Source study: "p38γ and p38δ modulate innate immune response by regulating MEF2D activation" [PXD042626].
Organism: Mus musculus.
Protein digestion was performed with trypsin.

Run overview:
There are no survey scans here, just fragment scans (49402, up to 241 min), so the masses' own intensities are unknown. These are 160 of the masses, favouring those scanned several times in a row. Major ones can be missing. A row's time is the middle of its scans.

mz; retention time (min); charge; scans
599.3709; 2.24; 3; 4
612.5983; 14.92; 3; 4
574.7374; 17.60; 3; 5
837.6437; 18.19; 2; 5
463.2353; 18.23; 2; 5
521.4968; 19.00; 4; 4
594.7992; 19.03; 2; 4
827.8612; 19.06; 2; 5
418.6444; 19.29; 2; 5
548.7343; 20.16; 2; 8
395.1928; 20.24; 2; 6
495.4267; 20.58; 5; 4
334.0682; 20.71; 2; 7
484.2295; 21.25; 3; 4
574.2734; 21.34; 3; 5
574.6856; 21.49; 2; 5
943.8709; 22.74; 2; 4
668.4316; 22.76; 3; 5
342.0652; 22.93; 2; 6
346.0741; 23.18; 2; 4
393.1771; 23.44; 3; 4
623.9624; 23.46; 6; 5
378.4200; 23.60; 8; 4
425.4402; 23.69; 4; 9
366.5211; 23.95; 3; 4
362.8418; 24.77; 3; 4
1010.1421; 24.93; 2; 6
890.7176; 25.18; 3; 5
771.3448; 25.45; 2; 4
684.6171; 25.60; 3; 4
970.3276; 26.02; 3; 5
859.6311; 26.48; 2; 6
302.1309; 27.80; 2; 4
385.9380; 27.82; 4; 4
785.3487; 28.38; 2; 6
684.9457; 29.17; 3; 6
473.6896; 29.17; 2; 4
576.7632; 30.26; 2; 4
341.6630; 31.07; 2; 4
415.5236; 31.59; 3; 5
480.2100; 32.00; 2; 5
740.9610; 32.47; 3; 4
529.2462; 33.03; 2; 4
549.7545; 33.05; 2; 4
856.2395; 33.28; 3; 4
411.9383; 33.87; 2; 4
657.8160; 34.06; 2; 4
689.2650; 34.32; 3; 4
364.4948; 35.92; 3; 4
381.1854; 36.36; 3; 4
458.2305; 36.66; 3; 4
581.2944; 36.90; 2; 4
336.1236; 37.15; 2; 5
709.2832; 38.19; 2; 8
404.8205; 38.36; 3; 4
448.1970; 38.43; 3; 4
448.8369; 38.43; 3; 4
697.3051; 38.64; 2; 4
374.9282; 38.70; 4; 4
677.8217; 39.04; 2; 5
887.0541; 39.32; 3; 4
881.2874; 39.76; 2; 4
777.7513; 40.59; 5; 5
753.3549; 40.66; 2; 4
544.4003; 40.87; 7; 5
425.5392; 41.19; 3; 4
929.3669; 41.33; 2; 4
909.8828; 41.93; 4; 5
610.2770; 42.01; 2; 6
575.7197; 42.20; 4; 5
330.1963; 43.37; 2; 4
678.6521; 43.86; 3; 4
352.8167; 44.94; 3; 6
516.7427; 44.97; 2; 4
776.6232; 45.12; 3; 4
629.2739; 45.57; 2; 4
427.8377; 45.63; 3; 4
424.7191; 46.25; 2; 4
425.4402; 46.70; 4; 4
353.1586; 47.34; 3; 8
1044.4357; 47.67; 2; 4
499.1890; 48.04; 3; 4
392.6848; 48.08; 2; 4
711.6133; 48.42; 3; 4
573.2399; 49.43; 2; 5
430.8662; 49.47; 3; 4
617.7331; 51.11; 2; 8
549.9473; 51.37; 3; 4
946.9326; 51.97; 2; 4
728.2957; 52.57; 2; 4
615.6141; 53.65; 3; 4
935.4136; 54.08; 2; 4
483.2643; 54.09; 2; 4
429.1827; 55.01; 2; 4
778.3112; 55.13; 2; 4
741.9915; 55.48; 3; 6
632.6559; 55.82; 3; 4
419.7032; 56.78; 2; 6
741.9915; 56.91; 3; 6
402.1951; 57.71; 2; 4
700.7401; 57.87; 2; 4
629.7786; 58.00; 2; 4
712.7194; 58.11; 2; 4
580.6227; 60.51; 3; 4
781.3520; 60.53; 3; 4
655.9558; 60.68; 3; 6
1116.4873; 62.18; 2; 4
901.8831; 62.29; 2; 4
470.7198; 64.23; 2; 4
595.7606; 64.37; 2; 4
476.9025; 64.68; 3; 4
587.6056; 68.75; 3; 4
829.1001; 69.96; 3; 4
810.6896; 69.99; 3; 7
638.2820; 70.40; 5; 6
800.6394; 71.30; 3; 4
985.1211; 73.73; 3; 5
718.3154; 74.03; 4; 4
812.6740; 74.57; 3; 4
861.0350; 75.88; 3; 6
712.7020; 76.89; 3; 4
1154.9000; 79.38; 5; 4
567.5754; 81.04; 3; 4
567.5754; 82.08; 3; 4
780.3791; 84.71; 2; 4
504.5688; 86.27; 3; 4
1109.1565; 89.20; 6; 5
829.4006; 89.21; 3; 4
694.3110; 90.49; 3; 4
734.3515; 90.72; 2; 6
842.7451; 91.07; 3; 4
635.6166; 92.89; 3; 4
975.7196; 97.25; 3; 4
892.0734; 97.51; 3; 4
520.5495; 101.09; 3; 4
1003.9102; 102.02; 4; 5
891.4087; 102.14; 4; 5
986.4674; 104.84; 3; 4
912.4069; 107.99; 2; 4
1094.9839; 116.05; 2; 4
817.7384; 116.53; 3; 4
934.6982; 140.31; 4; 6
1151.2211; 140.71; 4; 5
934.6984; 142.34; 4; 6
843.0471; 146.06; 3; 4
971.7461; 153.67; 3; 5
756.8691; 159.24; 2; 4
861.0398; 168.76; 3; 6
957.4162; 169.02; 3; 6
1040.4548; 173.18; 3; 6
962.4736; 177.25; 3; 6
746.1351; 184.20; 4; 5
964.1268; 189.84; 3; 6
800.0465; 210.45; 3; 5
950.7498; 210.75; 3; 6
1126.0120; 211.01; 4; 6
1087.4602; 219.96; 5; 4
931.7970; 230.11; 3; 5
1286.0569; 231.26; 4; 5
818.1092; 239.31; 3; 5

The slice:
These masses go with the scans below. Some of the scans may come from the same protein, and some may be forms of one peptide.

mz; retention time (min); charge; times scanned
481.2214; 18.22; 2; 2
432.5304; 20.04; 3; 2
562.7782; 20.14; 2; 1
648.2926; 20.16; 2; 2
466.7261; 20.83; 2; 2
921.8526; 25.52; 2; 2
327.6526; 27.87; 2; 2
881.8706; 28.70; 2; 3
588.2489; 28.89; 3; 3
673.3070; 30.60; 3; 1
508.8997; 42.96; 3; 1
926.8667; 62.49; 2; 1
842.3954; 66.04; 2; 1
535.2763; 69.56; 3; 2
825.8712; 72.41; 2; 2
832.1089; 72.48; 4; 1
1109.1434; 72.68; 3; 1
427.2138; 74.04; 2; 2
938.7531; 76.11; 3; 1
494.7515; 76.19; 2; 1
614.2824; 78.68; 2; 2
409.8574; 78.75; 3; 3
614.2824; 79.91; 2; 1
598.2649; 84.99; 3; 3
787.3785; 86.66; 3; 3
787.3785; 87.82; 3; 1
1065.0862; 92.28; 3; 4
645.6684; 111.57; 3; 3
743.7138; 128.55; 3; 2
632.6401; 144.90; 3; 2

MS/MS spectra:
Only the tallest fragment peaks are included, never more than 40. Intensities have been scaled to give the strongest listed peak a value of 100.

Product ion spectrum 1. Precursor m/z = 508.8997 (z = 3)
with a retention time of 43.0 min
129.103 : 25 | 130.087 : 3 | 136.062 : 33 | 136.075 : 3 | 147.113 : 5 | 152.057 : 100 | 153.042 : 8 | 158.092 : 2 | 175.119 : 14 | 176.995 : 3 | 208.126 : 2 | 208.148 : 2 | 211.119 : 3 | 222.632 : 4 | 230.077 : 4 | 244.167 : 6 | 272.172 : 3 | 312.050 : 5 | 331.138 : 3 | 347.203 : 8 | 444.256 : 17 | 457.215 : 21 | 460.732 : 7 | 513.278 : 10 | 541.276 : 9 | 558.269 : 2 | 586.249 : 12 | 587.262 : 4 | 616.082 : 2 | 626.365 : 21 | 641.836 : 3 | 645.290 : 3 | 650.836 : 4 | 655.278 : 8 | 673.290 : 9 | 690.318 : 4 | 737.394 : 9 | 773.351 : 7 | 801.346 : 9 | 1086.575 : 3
Peak annotations: [(158.092, "y1-NH3"), (175.119, "y1"), (211.119, "b2-NH3"), (222.632, "y4²⁺"), (347.203, "y3"), (444.256, "y4"), (457.215, "b4"), (513.278, "y5-H3PO4"), (626.365, "y6-H3PO4"), (645.290, "a6"), (655.278, "b6-H2O"), (673.290, "b6"), (773.351, "a7"), (801.346, "b7")]
Rank 1: ARNDESQLS[+79.9663]PATR
Probability: 0.99

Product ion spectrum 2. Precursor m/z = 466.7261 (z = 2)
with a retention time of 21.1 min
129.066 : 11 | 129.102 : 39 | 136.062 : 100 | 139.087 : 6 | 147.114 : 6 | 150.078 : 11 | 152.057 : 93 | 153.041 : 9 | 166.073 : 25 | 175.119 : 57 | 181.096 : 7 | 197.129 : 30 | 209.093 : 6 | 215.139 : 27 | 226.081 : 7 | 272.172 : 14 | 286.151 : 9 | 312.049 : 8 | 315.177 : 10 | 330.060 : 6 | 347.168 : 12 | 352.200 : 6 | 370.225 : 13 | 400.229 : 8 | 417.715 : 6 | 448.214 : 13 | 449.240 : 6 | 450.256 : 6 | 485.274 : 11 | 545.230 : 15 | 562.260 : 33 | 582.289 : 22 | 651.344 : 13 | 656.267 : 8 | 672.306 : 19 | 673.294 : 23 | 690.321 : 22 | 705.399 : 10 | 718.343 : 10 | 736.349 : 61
Peak annotations: [(175.119, "y1"), (215.139, "a2"), (347.168, "y3"), (448.214, "y4"), (545.230, "y5-NH3"), (562.260, "y5"), (672.306, "y6-H2O"), (673.294, "y6-NH3"), (690.321, "y6")]
Rank 1: EIQNTGDR
Probability: 0.95

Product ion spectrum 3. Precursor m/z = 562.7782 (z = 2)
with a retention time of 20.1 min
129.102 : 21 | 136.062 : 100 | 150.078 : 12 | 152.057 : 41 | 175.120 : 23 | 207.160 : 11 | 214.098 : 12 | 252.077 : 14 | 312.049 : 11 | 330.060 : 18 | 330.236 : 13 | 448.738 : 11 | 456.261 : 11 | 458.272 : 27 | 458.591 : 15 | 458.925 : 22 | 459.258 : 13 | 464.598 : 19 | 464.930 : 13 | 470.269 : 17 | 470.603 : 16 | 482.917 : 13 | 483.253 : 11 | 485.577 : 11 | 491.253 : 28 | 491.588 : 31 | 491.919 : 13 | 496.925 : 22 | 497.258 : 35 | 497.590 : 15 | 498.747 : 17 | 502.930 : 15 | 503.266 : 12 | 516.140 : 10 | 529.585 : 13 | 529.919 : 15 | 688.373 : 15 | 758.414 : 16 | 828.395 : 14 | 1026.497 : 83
Peak annotations: -
Rank 1: not identified

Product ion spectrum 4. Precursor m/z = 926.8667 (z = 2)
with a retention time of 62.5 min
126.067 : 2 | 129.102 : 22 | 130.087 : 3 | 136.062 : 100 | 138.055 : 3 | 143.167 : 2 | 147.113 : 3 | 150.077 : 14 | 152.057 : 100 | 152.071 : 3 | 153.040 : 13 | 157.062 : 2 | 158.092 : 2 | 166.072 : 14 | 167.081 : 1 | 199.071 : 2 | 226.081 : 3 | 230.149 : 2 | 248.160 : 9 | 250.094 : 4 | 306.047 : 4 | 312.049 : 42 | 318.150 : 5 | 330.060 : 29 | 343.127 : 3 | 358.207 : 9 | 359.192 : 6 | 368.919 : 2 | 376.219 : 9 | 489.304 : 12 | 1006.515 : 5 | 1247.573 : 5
Peak annotations: [(129.102, "y1-H2O"), (130.087, "y1-NH3"), (147.113, "y1"), (230.149, "y2-H2O"), (248.160, "y2"), (343.127, "b4-H2O"), (358.207, "y3-H2O"), (359.192, "y3-NH3"), (376.219, "y3"), (489.304, "y4"), (1006.515, "y9"), (1247.573, "y12-H3PO4")]
Rank 1: DSGTM[+15.9949]GS[+79.9663]DSDESVIQTK
Probability: 0.55
Runners-up: DSGT[+79.9663]M[+15.9949]GSDSDESVIQTK, 0.15; DS[+79.9663]GTM[+15.9949]GSDSDESVIQTK, 0.05; DSGTM[+15.9949]GSDSDES[+79.9663]VIQTK, 0.05; none of these, 0.20
Same sequence; the site is what is uncertain.

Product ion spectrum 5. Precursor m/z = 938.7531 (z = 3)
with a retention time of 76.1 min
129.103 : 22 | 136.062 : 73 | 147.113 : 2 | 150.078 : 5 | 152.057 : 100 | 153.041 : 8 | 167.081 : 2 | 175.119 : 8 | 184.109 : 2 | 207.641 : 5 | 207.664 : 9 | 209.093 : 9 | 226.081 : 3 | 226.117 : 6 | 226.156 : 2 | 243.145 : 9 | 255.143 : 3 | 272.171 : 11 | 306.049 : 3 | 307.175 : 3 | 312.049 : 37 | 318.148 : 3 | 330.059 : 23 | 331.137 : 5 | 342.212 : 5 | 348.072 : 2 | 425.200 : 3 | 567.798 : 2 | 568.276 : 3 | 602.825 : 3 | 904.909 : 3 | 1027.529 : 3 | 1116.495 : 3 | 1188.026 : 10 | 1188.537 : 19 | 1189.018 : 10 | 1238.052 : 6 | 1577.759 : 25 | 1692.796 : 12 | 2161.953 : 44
Peak annotations: [(175.119, "y1"), (226.117, "b2-NH3"), (243.145, "b2"), (255.143, "y2-NH3"), (272.171, "y2"), (342.212, "b3"), (568.276, "y5-H2O"), (1027.529, "y9"), (1188.026, "y22-H3PO4²⁺"), (1188.537, "y22-H3PO4²⁺+i"), (1577.759, "y14"), (1692.796, "y15"), (2161.953, "y19")]
Rank 1: NKVSGS[+79.9663]PEQDDYSSGRQEALGQEPR
Probability: 0.55
Runners-up: NKVS[+79.9663]GSPEQDDYSSGRQEALGQEPR, 0.30
Same sequence; the site is what is uncertain.

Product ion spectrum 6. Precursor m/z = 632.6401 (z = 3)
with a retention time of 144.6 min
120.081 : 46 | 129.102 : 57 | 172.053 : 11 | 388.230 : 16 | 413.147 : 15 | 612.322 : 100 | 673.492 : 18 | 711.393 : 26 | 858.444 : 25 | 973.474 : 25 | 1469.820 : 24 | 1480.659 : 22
Peak annotations: [(120.081, "immonium F"), (388.230, "y3"), (612.322, "y5"), (711.393, "y6"), (858.444, "y7"), (973.474, "y8")]
Rank 1: SGKLS[+79.9663]QELDFVSHNVR
Probability: 0.45
Runners-up: S[+79.9663]GKLSQELDFVSHNVR, 0.45
Same sequence; the site is what is uncertain.

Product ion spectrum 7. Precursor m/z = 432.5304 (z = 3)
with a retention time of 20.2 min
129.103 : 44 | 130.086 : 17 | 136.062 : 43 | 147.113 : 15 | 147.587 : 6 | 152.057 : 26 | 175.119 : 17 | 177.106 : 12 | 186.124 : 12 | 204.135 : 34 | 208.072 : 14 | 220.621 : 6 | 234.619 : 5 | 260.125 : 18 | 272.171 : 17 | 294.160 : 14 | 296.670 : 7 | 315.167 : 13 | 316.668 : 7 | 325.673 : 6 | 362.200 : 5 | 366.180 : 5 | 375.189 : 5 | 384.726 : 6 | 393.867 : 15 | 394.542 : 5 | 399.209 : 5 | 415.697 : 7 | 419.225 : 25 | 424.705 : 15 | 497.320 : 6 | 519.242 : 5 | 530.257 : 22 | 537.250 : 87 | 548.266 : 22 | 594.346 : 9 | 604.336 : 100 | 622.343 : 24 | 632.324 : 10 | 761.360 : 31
Peak annotations: [(129.103, "y1-H2O"), (130.086, "y1-NH3"), (147.113, "y1"), (147.587, "b2²⁺"), (186.124, "y2-H2O"), (204.135, "y2"), (234.619, "b4²⁺"), (315.167, "y3-NH3"), (325.673, "b6-H3PO4²⁺"), (419.225, "y4"), (530.257, "y5-H2O"), (537.250, "b5-H3PO4"), (548.266, "y5")]
Rank 1: HRSSS[+79.9663]LESQGK
Probability: 0.75
Runners-up: HRSS[+79.9663]SLESQGK, 0.15; HRS[+79.9663]SSLESQGK, 0.10
Same sequence; the site is what is uncertain.

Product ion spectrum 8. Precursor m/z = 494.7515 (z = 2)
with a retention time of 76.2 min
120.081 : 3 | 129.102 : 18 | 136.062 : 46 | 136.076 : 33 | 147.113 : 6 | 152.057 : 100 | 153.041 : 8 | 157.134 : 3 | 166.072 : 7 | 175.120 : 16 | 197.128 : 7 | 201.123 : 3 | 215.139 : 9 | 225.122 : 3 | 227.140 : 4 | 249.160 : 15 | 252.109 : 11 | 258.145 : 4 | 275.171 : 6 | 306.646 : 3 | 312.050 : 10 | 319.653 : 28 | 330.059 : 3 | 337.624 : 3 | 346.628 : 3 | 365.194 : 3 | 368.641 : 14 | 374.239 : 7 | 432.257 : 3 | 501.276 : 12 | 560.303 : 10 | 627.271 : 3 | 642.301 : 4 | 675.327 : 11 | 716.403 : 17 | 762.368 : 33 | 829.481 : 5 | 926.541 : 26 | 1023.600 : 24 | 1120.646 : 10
Peak annotations: [(129.102, "y1-H2O"), (147.113, "y1"), (227.140, "b2"), (258.145, "y2-NH3"), (275.171, "y2"), (374.239, "y3"), (560.303, "y5"), (675.327, "y6"), (762.368, "y7")]
Rank 1: [+42.0106]-ALSDADVQK
Probability: 0.95

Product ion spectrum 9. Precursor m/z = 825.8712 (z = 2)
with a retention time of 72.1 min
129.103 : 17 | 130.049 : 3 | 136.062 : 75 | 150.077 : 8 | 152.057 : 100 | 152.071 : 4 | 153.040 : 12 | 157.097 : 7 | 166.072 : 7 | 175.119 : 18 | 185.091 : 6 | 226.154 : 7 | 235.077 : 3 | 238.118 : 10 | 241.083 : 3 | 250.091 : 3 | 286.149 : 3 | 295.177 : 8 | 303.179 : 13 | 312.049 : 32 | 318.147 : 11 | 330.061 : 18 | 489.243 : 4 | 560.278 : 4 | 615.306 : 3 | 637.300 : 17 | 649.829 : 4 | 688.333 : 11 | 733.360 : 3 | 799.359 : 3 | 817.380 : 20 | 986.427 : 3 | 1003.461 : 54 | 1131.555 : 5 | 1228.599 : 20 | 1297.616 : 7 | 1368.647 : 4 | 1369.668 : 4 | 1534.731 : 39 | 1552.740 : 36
Peak annotations: [(157.097, "a2"), (175.119, "y1"), (185.091, "b2"), (238.118, "b3-H2O"), (286.149, "y2-NH3"), (303.179, "y2"), (489.243, "y4"), (560.278, "y5"), (688.333, "y6"), (733.360, "y13-H3PO4²⁺"), (799.359, "y7-H2O"), (817.380, "y7"), (986.427, "y8-NH3"), (1003.461, "y8"), (1131.555, "y9"), (1228.599, "y10"), (1297.616, "y11-H3PO4")]
Rank 1: SPAS[+79.9663]PKWEQAGEQR
Probability: 0.95

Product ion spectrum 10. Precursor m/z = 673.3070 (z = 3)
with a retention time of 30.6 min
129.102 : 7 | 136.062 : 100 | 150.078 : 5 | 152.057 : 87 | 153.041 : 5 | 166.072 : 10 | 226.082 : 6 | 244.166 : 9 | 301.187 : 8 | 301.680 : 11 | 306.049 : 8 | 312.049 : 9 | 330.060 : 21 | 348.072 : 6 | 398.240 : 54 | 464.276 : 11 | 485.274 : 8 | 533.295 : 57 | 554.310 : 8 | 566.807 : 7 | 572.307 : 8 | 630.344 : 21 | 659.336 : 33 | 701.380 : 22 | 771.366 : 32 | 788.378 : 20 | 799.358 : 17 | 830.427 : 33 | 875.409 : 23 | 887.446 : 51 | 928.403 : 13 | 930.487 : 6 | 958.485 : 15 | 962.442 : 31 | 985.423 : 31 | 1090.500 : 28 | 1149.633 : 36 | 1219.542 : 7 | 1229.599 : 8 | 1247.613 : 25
Peak annotations: [(129.102, "y1-H2O"), (244.166, "y2"), (301.187, "y3"), (398.240, "y4"), (464.276, "b4"), (485.274, "y5"), (533.295, "b5-H3PO4"), (572.307, "y6"), (630.344, "b6-H3PO4"), (659.336, "y7"), (701.380, "b7-H3PO4"), (771.366, "a7"), (788.378, "y8"), (799.358, "b7"), (830.427, "b8-H3PO4"), (875.409, "y9"), (887.446, "b9-H3PO4"), (928.403, "b8"), (958.485, "b10-H3PO4"), (962.442, "y10"), (985.423, "b9"), (1090.500, "y12"), (1219.542, "y13")]
Rank 1: VRAHS[+79.9663]PAEGASSESSSPGPK
Probability: 0.99

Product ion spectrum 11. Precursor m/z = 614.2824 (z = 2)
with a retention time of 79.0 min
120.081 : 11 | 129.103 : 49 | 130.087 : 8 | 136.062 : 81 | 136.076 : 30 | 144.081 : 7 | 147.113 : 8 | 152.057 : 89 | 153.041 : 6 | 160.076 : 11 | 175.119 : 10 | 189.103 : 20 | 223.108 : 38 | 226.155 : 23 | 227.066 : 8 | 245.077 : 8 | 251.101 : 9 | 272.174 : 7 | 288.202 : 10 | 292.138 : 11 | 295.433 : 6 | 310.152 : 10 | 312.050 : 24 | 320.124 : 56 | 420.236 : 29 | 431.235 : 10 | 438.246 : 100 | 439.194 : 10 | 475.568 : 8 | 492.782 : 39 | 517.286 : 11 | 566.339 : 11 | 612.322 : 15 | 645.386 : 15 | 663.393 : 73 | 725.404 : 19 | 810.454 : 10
Peak annotations: [(120.081, "immonium F"), (129.103, "y1-H2O"), (130.087, "y1-NH3"), (136.076, "immonium Y"), (147.113, "y1"), (223.108, "a2"), (251.101, "b2"), (292.138, "PGH internal"), (320.124, "b3-H3PO4"), (420.236, "y4-H2O"), (438.246, "y4"), (517.286, "PKPGH internal"), (566.339, "y5"), (663.393, "y6"), (810.454, "y7")]
Rank 1: SYS[+79.9663]FPKPGHK
Probability: 0.80
Runners-up: S[+79.9663]YSFPKPGHK, 0.15
Same sequence; the site is what is uncertain.

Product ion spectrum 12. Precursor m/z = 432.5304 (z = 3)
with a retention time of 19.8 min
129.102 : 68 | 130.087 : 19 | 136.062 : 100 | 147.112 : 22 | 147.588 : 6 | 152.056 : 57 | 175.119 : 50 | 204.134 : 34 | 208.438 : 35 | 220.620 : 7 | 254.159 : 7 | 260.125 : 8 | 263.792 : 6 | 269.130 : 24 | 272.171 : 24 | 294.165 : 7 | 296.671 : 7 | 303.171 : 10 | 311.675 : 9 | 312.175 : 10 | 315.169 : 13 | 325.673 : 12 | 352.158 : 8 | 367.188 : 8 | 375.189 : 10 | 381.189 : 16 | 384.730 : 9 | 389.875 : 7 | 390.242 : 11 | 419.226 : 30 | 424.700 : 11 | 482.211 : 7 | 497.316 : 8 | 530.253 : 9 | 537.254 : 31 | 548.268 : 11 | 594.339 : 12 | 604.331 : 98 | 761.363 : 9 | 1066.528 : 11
Peak annotations: [(129.102, "y1-H2O"), (130.087, "y1-NH3"), (147.112, "y1"), (147.588, "b2²⁺"), (204.134, "y2"), (269.130, "b5-H3PO4²⁺"), (294.165, "b2"), (315.169, "y3-NH3"), (325.673, "b6-H3PO4²⁺"), (419.226, "y4"), (530.253, "y5-H2O"), (537.254, "b5-H3PO4"), (548.268, "y5")]
Rank 1: HRSSS[+79.9663]LESQGK
Probability: 0.40
Runners-up: HRSS[+79.9663]SLESQGK, 0.35; HRS[+79.9663]SSLESQGK, 0.20
Same sequence; the site is what is uncertain.

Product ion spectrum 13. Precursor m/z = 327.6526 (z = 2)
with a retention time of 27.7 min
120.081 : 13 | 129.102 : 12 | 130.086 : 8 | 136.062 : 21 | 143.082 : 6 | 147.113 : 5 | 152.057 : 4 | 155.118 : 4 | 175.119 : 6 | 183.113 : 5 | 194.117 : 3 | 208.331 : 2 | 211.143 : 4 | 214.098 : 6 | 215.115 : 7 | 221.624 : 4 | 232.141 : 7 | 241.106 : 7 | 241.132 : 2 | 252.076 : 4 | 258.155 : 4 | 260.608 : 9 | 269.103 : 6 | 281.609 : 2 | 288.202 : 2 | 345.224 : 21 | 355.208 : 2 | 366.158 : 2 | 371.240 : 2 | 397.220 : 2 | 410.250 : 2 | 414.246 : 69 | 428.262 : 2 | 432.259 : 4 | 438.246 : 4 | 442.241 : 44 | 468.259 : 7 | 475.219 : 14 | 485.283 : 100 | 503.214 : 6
Peak annotations: -
Rank 1: unknown

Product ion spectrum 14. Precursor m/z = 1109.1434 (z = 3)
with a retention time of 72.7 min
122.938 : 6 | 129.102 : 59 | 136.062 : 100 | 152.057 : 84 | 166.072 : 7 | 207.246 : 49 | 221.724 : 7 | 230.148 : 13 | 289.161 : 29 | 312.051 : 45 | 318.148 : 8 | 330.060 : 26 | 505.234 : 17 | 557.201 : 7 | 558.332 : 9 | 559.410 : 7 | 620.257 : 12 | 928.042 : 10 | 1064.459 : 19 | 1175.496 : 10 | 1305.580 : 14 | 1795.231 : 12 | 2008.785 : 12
Peak annotations: [(230.148, "b2"), (289.161, "y3"), (505.234, "y5"), (620.257, "y6"), (1064.459, "y10"), (1175.496, "y11-NH3"), (1305.580, "y12")]
Rank 1: TKEYVS[+79.9663]NDATQSDDEEKLQSQQTDTDGGR
Probability: 0.20
Runners-up: TKEYVSNDATQS[+79.9663]DDEEKLQSQQTDTDGGR, 0.15; TKEY[+79.9663]VSNDATQSDDEEKLQSQQTDTDGGR, 0.10; TKEYVSNDAT[+79.9663]QSDDEEKLQSQQTDTDGGR, 0.10; none of these, 0.45
Same sequence; the site is what is uncertain.

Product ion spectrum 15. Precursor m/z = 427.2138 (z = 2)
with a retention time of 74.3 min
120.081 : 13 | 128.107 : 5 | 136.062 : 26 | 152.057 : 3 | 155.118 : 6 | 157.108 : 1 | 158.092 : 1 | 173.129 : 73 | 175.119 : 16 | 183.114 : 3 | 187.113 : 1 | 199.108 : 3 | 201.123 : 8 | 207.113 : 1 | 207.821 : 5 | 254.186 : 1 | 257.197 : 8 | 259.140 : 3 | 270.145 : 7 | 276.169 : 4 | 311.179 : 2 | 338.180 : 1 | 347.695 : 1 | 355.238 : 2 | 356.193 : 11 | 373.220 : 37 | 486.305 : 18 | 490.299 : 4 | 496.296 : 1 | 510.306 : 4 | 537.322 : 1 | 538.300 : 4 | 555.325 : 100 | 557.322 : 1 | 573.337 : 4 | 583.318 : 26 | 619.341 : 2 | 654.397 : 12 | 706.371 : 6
Peak annotations: [(157.108, "y1-H2O"), (158.092, "y1-NH3"), (173.129, "a2"), (175.119, "y1"), (183.114, "b2-H2O"), (199.108, "PT internal"), (201.123, "b2"), (259.140, "y2-NH3"), (270.145, "b3-H3PO4"), (276.169, "y2"), (356.193, "y3-NH3"), (373.220, "y3"), (486.305, "y4"), (555.325, "y5-H3PO4"), (654.397, "y6-H3PO4")]
Rank 1: TVS[+79.9663]LPTR
Probability: 0.95

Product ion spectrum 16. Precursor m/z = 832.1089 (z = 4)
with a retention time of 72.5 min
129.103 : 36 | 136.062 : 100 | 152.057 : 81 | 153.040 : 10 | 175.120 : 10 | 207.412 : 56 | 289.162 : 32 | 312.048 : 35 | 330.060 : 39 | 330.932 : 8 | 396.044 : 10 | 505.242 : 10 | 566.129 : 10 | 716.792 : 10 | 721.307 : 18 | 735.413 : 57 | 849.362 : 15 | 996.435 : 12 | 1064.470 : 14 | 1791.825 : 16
Peak annotations: [(175.120, "y1"), (289.162, "y3"), (505.242, "y5"), (721.307, "y7"), (849.362, "y8"), (996.435, "y18-NH3²⁺"), (1064.470, "y10")]
Rank 1: TKEY[+79.9663]VSNDATQSDDEEKLQSQQTDTDGGR
Probability: 0.20
Runners-up: T[+79.9663]KEYVSNDATQSDDEEKLQSQQTDTDGGR, 0.15; TKEYVS[+79.9663]NDATQSDDEEKLQSQQTDTDGGR, 0.10; TKEYVSNDATQS[+79.9663]DDEEKLQSQQTDTDGGR, 0.10; none of these, 0.45
Same sequence; the site is what is uncertain.

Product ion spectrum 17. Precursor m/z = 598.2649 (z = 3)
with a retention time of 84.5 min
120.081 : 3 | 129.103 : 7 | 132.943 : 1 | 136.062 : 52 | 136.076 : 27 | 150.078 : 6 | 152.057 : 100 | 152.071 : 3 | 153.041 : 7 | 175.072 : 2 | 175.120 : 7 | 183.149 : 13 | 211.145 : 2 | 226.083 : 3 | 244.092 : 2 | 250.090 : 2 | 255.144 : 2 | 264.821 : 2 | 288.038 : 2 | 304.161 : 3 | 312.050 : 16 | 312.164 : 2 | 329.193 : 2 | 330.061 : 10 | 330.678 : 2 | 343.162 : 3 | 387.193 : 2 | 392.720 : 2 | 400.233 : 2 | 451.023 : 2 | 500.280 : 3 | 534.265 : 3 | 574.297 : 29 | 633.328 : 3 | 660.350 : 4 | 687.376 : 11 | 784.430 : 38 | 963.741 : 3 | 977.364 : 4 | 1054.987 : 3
Peak annotations: [(136.076, "immonium Y"), (175.072, "b2"), (175.120, "y1"), (244.092, "b3-H3PO4"), (255.144, "y2-NH3"), (312.164, "y3-NH3"), (329.193, "y3"), (343.162, "b4-H3PO4"), (392.720, "y8²⁺"), (400.233, "y4"), (574.297, "y6"), (687.376, "y7"), (784.430, "y8")]
Rank 1: SSS[+79.9663]VGSSSSYPISSAGPR
Probability: 0.20
Runners-up: SSSVGSS[+79.9663]SSYPISSAGPR, 0.15; SSSVGSSS[+79.9663]SYPISSAGPR, 0.15; SSSVGSSSS[+79.9663]YPISSAGPR, 0.15; none of these, 0.35
Same sequence; the site is what is uncertain.

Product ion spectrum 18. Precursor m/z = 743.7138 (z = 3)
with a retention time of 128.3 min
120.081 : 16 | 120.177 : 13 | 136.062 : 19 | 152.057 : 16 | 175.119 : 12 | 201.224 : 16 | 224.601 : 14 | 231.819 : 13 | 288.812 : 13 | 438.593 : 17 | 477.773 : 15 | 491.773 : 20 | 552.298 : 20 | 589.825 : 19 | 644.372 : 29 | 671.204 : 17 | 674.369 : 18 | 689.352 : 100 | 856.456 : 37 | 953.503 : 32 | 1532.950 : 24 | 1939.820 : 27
Peak annotations: [(120.081, "immonium F"), (175.119, "y1"), (491.773, "b8²⁺"), (552.298, "b4"), (589.825, "b10-H3PO4²⁺"), (644.372, "y5"), (689.352, "b5"), (856.456, "y7"), (953.503, "y8")]
Rank 1: FFTRHPPVLT[+79.9663]PPDQEVIR
Probability: 0.90

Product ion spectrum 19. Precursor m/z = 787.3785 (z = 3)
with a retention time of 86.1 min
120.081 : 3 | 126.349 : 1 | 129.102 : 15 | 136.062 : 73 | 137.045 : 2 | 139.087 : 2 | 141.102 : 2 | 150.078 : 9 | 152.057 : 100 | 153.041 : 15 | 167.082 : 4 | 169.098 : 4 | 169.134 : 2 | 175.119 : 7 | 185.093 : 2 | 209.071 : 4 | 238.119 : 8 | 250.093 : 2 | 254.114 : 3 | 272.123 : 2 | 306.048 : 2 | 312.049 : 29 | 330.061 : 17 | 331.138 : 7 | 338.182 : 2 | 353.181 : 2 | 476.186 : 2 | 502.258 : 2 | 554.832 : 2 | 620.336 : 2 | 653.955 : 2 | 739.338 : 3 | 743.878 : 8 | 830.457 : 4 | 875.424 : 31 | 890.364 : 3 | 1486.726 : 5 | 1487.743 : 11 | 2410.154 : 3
Peak annotations: [(141.102, "a2"), (169.098, "b2"), (175.119, "y1"), (238.119, "b3-H2O"), (353.181, "b4"), (502.258, "y9²⁺"), (743.878, "y14²⁺"), (875.424, "y8"), (1486.726, "y14")]
Rank 1: APSPAPS[+79.9663]SVPLGSEKPSSVSQDR
Probability: 0.35
Runners-up: APSPAPSS[+79.9663]VPLGSEKPSSVSQDR, 0.30; APS[+79.9663]PAPSSVPLGSEKPSSVSQDR, 0.25
Same sequence; the site is what is uncertain.

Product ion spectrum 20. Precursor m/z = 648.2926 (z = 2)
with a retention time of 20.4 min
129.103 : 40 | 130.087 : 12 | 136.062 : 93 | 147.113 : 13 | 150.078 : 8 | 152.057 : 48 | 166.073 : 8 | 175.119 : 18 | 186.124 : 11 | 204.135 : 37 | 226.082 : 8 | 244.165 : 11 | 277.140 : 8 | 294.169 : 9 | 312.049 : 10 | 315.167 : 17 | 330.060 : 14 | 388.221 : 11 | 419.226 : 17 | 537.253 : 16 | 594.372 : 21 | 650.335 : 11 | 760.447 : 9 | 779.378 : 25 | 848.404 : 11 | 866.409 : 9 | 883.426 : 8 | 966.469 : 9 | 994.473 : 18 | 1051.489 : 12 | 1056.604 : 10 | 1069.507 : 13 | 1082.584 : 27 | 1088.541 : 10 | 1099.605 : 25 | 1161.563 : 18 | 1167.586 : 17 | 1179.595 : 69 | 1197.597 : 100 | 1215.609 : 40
Peak annotations: [(129.103, "y1-H2O"), (130.087, "y1-NH3"), (147.113, "y1"), (186.124, "y2-H2O"), (204.135, "y2"), (277.140, "b2-NH3"), (294.169, "b2"), (315.167, "y3-NH3"), (419.226, "y4"), (537.253, "b5-H3PO4"), (650.335, "b6-H3PO4"), (779.378, "b7-H3PO4"), (866.409, "b8-H3PO4"), (994.473, "b9-H3PO4"), (1051.489, "b10-H3PO4")]
Rank 1: HRSS[+79.9663]SLESQGK
Probability: 0.35
Runners-up: HRSSS[+79.9663]LESQGK, 0.35; HRS[+79.9663]SSLESQGK, 0.25
Same sequence; the site is what is uncertain.

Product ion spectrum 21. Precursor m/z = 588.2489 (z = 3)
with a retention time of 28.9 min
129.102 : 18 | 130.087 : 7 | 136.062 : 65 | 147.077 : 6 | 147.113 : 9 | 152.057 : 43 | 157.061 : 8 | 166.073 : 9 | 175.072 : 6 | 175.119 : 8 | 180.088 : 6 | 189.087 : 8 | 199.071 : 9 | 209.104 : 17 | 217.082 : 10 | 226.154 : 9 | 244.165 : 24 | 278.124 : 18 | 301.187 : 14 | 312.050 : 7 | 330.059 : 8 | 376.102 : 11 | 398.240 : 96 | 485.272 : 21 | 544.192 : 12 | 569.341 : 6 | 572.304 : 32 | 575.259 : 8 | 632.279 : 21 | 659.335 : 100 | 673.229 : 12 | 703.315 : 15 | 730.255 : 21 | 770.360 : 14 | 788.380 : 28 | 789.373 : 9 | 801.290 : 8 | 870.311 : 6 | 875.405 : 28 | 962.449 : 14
Relative to scan 10, the neutral mass is about 255.17 Da lighter. Recurring here: scan 10's y3, y4, y5, y6, y7, y8, y9 and y10. Moved by the same mass: that scan's b4 to 209.104 (b2 here), b7 to 544.192 (b5 here), b8 to 673.229 (b6 here), b9 to 730.255 (b7 here).
Peak annotations: [(129.102, "y1-H2O"), (130.087, "y1-NH3"), (147.077, "SS-CO internal"), (147.113, "y1"), (157.061, "SS-H2O internal"), (175.072, "SS internal"), (189.087, "SE-CO internal"), (199.071, "SE-H2O internal"), (209.104, "b2"), (217.082, "SE internal"), (226.154, "y2-H2O"), (244.165, "y2"), (278.124, "b3-H3PO4"), (301.187, "y3"), (376.102, "b3"), (398.240, "y4"), (485.272, "y5"), (544.192, "b5"), (572.304, "y6"), (575.259, "b6-H3PO4"), (632.279, "b7-H3PO4"), (659.335, "y7"), (673.229, "b6"), (703.315, "b8-H3PO4"), (730.255, "b7"), (770.360, "y8-H2O"), (788.380, "y8"), (801.290, "b8"), (870.311, "b9-H2O"), (875.405, "y9"), (962.449, "y10")]
Rank 1: AHS[+79.9663]PAEGASSESSSPGPK
Probability: 0.99

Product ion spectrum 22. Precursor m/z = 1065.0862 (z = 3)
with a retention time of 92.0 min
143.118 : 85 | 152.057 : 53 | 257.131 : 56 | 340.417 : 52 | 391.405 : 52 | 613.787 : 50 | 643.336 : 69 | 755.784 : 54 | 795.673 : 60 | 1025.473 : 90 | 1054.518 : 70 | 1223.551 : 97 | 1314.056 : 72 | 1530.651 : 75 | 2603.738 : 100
Peak annotations: [(143.118, "a2"), (643.336, "b7"), (1025.473, "y8"), (1054.518, "b11"), (1223.551, "y10-H3PO4"), (1530.651, "b15-H3PO4")]
Rank 1: GLMAGGRPEGQYS[+79.9663]EDEDT[+79.9663]DTEEYREAK
Probability: 0.45
Runners-up: GLMAGGRPEGQYS[+79.9663]EDEDTDT[+79.9663]EEYREAK, 0.05; GLMAGGRPEGQY[+79.9663]SEDEDT[+79.9663]DTEEYREAK, 0.05; none of these, 0.45
Same sequence; the site is what is uncertain.

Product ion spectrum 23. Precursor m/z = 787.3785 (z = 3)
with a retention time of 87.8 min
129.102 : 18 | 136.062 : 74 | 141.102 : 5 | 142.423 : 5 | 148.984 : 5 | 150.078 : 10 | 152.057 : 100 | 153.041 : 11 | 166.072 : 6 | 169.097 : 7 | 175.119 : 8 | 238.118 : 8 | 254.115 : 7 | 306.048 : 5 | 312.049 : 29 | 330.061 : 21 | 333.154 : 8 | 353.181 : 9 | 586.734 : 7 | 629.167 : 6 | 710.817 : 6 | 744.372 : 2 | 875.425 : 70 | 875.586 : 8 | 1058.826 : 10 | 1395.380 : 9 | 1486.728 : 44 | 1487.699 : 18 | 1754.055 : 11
Peak annotations: [(141.102, "a2"), (169.097, "b2"), (175.119, "y1"), (238.118, "b3-H3PO4"), (353.181, "PAPS internal"), (875.425, "y8"), (1486.728, "y14")]
Rank 1: APS[+79.9663]PAPSSVPLGSEKPSSVSQDR
Probability: 0.35
Runners-up: APSPAPS[+79.9663]SVPLGSEKPSSVSQDR, 0.15; APSPAPSS[+79.9663]VPLGSEKPSSVSQDR, 0.05; none of these, 0.45
Same sequence; the site is what is uncertain.

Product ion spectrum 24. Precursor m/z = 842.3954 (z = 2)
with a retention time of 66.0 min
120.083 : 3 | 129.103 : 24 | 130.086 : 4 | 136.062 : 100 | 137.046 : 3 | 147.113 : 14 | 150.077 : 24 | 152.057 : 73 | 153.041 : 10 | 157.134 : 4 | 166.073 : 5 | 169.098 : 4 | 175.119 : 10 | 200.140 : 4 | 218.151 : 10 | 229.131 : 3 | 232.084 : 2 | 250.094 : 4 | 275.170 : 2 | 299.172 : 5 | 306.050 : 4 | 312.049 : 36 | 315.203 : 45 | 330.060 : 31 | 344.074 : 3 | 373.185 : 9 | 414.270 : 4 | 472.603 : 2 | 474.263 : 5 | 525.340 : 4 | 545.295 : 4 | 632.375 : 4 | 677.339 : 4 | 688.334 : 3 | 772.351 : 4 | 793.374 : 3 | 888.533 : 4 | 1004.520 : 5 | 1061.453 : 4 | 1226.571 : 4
Peak annotations: [(129.103, "y1-H2O"), (130.086, "y1-NH3"), (147.113, "y1"), (157.134, "a2"), (200.140, "y2-H2O"), (218.151, "y2"), (299.172, "b3"), (315.203, "y3"), (525.340, "y5"), (1004.520, "y9")]
Rank 1: ALNAET[+79.9663]PKSS[+79.9663]PLPAK
Probability: 0.70
Runners-up: ALNAET[+79.9663]PKS[+79.9663]SPLPAK, 0.20
Same sequence; the site is what is uncertain.

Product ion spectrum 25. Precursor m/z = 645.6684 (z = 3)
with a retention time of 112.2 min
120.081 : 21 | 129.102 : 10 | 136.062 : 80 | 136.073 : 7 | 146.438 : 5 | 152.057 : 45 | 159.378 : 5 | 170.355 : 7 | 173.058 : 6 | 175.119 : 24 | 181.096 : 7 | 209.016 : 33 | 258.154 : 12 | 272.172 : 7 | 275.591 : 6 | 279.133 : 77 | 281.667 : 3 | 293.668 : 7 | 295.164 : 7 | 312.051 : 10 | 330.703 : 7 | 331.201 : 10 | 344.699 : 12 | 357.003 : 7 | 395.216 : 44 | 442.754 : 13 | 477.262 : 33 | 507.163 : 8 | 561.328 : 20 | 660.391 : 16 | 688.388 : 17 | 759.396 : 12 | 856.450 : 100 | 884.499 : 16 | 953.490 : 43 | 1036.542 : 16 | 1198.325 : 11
Against scan 18, this peptide measures about 294.14 Da lighter. The peaks in common include scan 18's y1, y7 and y8. Shifted by that mass, divided by the ion's charge: that scan's b4 to 258.154 (b2 here), b5 to 395.216 (b3 here), b8²⁺ to 344.699 (b6²⁺ here).
Peak annotations: [(175.119, "y1"), (258.154, "b2"), (295.164, "b5²⁺"), (344.699, "b6²⁺"), (395.216, "b3"), (442.754, "b8-H3PO4²⁺"), (477.262, "y8²⁺"), (660.391, "a6"), (688.388, "b6"), (759.396, "y6"), (856.450, "y7"), (884.499, "b8-H3PO4"), (953.490, "y8"), (1036.542, "y9-H3PO4")]
Rank 1: TRHPPVLT[+79.9663]PPDQEVIR
Probability: 0.99

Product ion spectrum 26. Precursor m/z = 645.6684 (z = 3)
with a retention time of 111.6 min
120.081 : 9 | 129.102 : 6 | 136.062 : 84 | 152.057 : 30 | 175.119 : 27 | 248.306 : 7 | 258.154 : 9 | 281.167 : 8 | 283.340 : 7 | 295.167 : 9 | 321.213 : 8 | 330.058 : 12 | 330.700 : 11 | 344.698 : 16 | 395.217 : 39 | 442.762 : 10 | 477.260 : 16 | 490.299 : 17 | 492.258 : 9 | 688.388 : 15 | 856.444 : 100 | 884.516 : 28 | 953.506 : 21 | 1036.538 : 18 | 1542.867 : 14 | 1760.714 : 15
The same precursor as scan 25. The peaks in common include scan 25's b3, b5²⁺, b6, b6²⁺, y1, y7, y8 and y8²⁺.
Peak annotations: [(175.119, "y1"), (258.154, "b2"), (295.167, "b5²⁺"), (344.698, "b6²⁺"), (395.217, "b3"), (442.762, "b8-H3PO4²⁺"), (477.260, "y8²⁺"), (688.388, "b6"), (856.444, "y7"), (884.516, "b8-H3PO4"), (953.506, "y8"), (1036.538, "y9-H3PO4")]
Rank 1: TRHPPVLT[+79.9663]PPDQEVIR
Probability: 0.99

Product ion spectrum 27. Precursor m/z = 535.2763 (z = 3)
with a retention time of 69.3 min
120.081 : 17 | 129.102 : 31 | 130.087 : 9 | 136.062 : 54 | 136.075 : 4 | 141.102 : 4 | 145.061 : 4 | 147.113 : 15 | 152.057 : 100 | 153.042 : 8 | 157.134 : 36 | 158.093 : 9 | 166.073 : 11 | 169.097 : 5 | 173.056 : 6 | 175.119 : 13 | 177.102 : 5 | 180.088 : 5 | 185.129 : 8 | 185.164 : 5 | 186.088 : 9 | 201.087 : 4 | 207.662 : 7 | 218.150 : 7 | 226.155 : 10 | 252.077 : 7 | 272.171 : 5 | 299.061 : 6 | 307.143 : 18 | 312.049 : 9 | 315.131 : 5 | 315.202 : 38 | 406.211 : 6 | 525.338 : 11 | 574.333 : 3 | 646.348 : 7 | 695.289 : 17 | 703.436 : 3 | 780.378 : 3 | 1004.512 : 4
Peak annotations: [(129.102, "y1-H2O"), (130.087, "y1-NH3"), (147.113, "y1"), (157.134, "a2"), (185.129, "b2"), (218.150, "y2"), (315.131, "NAE internal"), (315.202, "y3"), (525.338, "y5"), (1004.512, "y9")]
Rank 1: ALNAETPKSS[+79.9663]PLPAK
Probability: 0.75
Runners-up: ALNAETPKS[+79.9663]SPLPAK, 0.15; none of these, 0.10
Same sequence; the site is what is uncertain.

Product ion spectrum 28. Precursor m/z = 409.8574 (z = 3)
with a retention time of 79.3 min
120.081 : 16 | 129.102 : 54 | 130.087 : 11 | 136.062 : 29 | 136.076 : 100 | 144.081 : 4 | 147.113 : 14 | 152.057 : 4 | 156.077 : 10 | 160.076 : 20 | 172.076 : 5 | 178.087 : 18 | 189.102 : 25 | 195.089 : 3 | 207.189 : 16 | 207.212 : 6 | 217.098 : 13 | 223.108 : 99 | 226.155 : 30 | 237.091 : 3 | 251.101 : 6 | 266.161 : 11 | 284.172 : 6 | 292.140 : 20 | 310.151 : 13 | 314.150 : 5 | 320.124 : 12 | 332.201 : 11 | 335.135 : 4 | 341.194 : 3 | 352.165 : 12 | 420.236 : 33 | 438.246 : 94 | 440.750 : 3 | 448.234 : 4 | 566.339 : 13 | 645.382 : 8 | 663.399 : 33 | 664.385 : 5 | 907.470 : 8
Peak annotations: [(120.081, "immonium F"), (129.102, "y1-H2O"), (130.087, "y1-NH3"), (136.076, "immonium Y"), (147.113, "y1"), (195.089, "GH internal"), (223.108, "a2"), (226.155, "PK internal"), (251.101, "b2"), (266.161, "y2-H2O"), (284.172, "y2"), (292.140, "PGH internal"), (320.124, "b3-H3PO4"), (332.201, "y6²⁺"), (341.194, "y3"), (420.236, "y4-H2O"), (438.246, "y4"), (566.339, "y5"), (663.399, "y6")]
Rank 1: SYS[+79.9663]FPKPGHK
Probability: 0.90
Runners-up: S[+79.9663]YSFPKPGHK, 0.10
Same sequence; the site is what is uncertain.

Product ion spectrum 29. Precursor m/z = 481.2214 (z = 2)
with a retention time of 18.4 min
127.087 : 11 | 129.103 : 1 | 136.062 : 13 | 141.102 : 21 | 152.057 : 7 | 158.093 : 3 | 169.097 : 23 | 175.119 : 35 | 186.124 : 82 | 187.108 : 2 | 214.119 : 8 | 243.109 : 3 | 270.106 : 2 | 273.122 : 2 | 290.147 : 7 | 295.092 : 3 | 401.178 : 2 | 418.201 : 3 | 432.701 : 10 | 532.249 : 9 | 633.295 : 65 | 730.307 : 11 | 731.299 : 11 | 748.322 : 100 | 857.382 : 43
Peak annotations: [(158.093, "y1-NH3"), (175.119, "y1"), (186.124, "a2"), (214.119, "b2"), (243.109, "NQ internal"), (273.122, "y2-NH3"), (290.147, "y2"), (401.178, "y3-NH3"), (418.201, "y3"), (532.249, "y4"), (633.295, "y5"), (730.307, "y6-H2O"), (731.299, "y6-NH3"), (748.322, "y6")]
Rank 1: NVDTNQDR
Probability: 0.99

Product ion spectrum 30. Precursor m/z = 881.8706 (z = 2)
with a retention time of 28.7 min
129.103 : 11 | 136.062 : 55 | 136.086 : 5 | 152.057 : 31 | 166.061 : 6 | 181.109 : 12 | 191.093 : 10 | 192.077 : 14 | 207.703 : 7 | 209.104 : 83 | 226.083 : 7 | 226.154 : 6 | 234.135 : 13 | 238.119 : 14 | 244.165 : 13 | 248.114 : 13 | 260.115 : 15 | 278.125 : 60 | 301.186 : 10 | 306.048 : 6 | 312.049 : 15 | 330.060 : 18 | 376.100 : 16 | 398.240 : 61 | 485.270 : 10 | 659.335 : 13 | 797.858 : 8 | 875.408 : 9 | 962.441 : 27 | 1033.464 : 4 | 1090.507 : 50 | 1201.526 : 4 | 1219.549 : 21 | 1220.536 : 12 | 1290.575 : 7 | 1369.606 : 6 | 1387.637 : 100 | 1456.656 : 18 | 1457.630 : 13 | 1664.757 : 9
Same neutral mass as scan 21, in a different charge state and at about the same time. The peaks in common include scan 21's b3, y2, y3, y4, y5, y7, y9 and y10.
Peak annotations: [(129.103, "y1-H2O"), (181.109, "a2"), (191.093, "b2-H2O"), (209.104, "b2"), (226.154, "y2-H2O"), (244.165, "y2"), (278.125, "b3-H3PO4"), (301.186, "y3"), (376.100, "b3"), (398.240, "y4"), (485.270, "y5"), (659.335, "y7"), (875.408, "y9"), (962.441, "y10"), (1033.464, "y11"), (1090.507, "y12"), (1201.526, "y13-H2O"), (1219.549, "y13"), (1290.575, "y14"), (1369.606, "y15-H2O"), (1387.637, "y15"), (1456.656, "y16-H3PO4")]
Rank 1: AHS[+79.9663]PAEGASSESSSPGPK
Probability: 0.99

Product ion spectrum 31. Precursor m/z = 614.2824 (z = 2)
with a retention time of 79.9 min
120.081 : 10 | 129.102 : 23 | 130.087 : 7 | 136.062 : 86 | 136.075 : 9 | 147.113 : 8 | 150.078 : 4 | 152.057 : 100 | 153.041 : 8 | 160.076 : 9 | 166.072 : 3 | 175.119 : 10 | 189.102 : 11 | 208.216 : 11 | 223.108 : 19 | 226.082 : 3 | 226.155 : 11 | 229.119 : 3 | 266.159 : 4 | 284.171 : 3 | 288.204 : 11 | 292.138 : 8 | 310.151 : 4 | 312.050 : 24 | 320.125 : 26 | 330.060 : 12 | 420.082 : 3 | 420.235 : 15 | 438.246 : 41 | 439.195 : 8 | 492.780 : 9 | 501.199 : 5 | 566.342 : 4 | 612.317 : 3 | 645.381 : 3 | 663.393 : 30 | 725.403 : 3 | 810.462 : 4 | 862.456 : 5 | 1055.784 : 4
The same neutral mass as scan 28, in a different charge state. A modification may sit on another residue here, which would move the fragments between the two sites. Shared peaks include scan 28's y1, y2, y4, y5 and y6.
Peak annotations: [(120.081, "immonium F"), (129.102, "y1-H2O"), (130.087, "y1-NH3"), (136.075, "immonium Y"), (147.113, "y1"), (266.159, "y2-H2O"), (284.171, "y2"), (292.138, "PGH internal"), (320.125, "b3-H3PO4"), (420.235, "y4-H2O"), (438.246, "y4"), (566.342, "y5"), (663.393, "y6"), (810.462, "y7")]
Rank 1: S[+79.9663]YSFPKPGHK
Probability: 0.65
Runners-up: SYS[+79.9663]FPKPGHK, 0.30
Same sequence; the site is what is uncertain.

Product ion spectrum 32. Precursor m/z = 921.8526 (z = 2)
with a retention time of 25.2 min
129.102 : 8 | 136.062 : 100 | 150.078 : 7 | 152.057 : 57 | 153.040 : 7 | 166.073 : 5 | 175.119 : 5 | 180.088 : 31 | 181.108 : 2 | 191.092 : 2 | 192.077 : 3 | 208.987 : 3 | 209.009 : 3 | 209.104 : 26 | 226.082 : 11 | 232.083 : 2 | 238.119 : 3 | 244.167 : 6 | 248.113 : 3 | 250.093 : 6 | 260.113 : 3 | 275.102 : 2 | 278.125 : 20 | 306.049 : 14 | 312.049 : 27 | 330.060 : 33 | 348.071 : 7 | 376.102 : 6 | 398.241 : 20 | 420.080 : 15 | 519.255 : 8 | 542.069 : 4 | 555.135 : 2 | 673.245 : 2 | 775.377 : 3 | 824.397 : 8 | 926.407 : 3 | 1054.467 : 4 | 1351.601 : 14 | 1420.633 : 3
Relative to scan 30, the neutral mass is about 79.96 Da heavier. The peaks in common include that scan's b2, b3, y2 and y4.
Peak annotations: [(129.102, "y1-H2O"), (181.108, "a2"), (191.092, "b2-H2O"), (209.104, "b2"), (244.167, "y2"), (278.125, "b3-H3PO4"), (376.102, "b3"), (398.241, "y4")]
Rank 1: AHS[+79.9663]PAEGASSESSS[+79.9663]PGPK
Probability: 0.55
Runners-up: AHS[+79.9663]PAEGASSES[+79.9663]SSPGPK, 0.10; AHS[+79.9663]PAEGASSESS[+79.9663]SPGPK, 0.10; AHS[+79.9663]PAEGASS[+79.9663]ESSSPGPK, 0.05; none of these, 0.20
Same sequence; the site is what is uncertain.

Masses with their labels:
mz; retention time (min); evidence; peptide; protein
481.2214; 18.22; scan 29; NVDTNQDR; Nucb1
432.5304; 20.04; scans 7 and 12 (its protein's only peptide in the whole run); HRSSS[+79.9663]LESQGK (site uncertain); Frmd4a (rests on one peptide)
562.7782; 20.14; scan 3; no label; -
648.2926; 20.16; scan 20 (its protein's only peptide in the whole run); HRSS[+79.9663]SLESQGK (site uncertain); Frmd4a (rests on one peptide)
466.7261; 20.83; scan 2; EIQNTGDR; Plec (or a close relative)
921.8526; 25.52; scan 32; AHS[+79.9663]PAEGASSESSS[+79.9663]PGPK (site uncertain); Flcn
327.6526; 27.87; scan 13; no label; -
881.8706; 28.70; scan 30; AHS[+79.9663]PAEGASSESSSPGPK; Flcn
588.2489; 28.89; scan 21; AHS[+79.9663]PAEGASSESSSPGPK; Flcn
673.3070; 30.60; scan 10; VRAHS[+79.9663]PAEGASSESSSPGPK; Flcn
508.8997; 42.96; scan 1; ARNDESQLS[+79.9663]PATR; Plec (or a close relative)
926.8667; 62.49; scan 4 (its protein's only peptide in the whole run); DSGTM[+15.9949]GS[+79.9663]DSDESVIQTK (site uncertain); Ifih1 (rests on one peptide)
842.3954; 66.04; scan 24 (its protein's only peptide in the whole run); ALNAET[+79.9663]PKSS[+79.9663]PLPAK (site uncertain); Mepce (rests on one peptide)
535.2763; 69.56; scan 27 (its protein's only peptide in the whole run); ALNAETPKSS[+79.9663]PLPAK (site uncertain); Mepce (rests on one peptide)
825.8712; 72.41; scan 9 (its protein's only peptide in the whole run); SPAS[+79.9663]PKWEQAGEQR; Nes (rests on one peptide)
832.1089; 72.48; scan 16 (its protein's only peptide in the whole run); TKEY[+79.9663]VSNDATQSDDEEKLQSQQTDTDGGR (only a guess); Wdr44, if the peptide is right (rests on one peptide)
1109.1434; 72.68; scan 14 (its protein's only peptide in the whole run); TKEYVS[+79.9663]NDATQSDDEEKLQSQQTDTDGGR (only a guess); Wdr44, if the peptide is right (rests on one peptide)
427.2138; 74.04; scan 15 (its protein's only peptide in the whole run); TVS[+79.9663]LPTR; Kif21b (rests on one peptide)
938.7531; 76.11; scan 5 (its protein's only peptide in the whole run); NKVSGS[+79.9663]PEQDDYSSGRQEALGQEPR (site uncertain); Rbm45 (rests on one peptide)
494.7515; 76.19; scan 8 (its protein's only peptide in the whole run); [+42.0106]-ALSDADVQK; Atp6v1e1 (rests on one peptide)
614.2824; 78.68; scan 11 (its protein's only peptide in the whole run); SYS[+79.9663]FPKPGHK (site uncertain); Syk (rests on one peptide)
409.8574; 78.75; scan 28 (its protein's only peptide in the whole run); SYS[+79.9663]FPKPGHK (site uncertain); Syk (rests on one peptide)
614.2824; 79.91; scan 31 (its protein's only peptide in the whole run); S[+79.9663]YSFPKPGHK (site uncertain); Syk (rests on one peptide)
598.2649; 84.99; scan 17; SSS[+79.9663]VGSSSSYPISSAGPR (only a guess); Plec (or a close relative), if the peptide is right
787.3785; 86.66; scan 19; APSPAPS[+79.9663]SVPLGSEKPSSVSQDR (site uncertain); Ankrd17
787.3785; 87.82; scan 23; APS[+79.9663]PAPSSVPLGSEKPSSVSQDR (only a guess); Ankrd17, if the peptide is right
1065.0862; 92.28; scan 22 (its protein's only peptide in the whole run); GLMAGGRPEGQYS[+79.9663]EDEDT[+79.9663]DTEEYREAK (only a guess); Ric8a, if the peptide is right (rests on one peptide)
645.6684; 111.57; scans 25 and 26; TRHPPVLT[+79.9663]PPDQEVIR; Prkcb
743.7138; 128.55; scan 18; FFTRHPPVLT[+79.9663]PPDQEVIR; Prkcb
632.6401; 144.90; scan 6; SGKLS[+79.9663]QELDFVSHNVR (site uncertain); Nucb1

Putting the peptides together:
- Scans 1 and 2: 2 peptides of Isoform PLEC-1A of Plectin (Plec, Q9QXS1-3). These scans cover residues 572-584 and 671-678 of its 4543 residues. Each could also come from a close relative. Scan 17 may belong here too.
- Scans 6 and 29: 2 peptides of Nucleobindin-1 (Nucb1, Q02819). These scans cover residues 81-96 and 302-309 of its 459 residues.
- Scans 10, 21, 30 and 32: 2 peptides of Folliculin (Flcn, Q8QZS3). These scans cover residues 58-77 of its 579 residues.
- Scans 18, 25 and 26: 2 peptides of Isoform Beta-II of Protein kinase C beta type (Prkcb, P68404-2). These scans cover residues 632-649 of its 673 residues.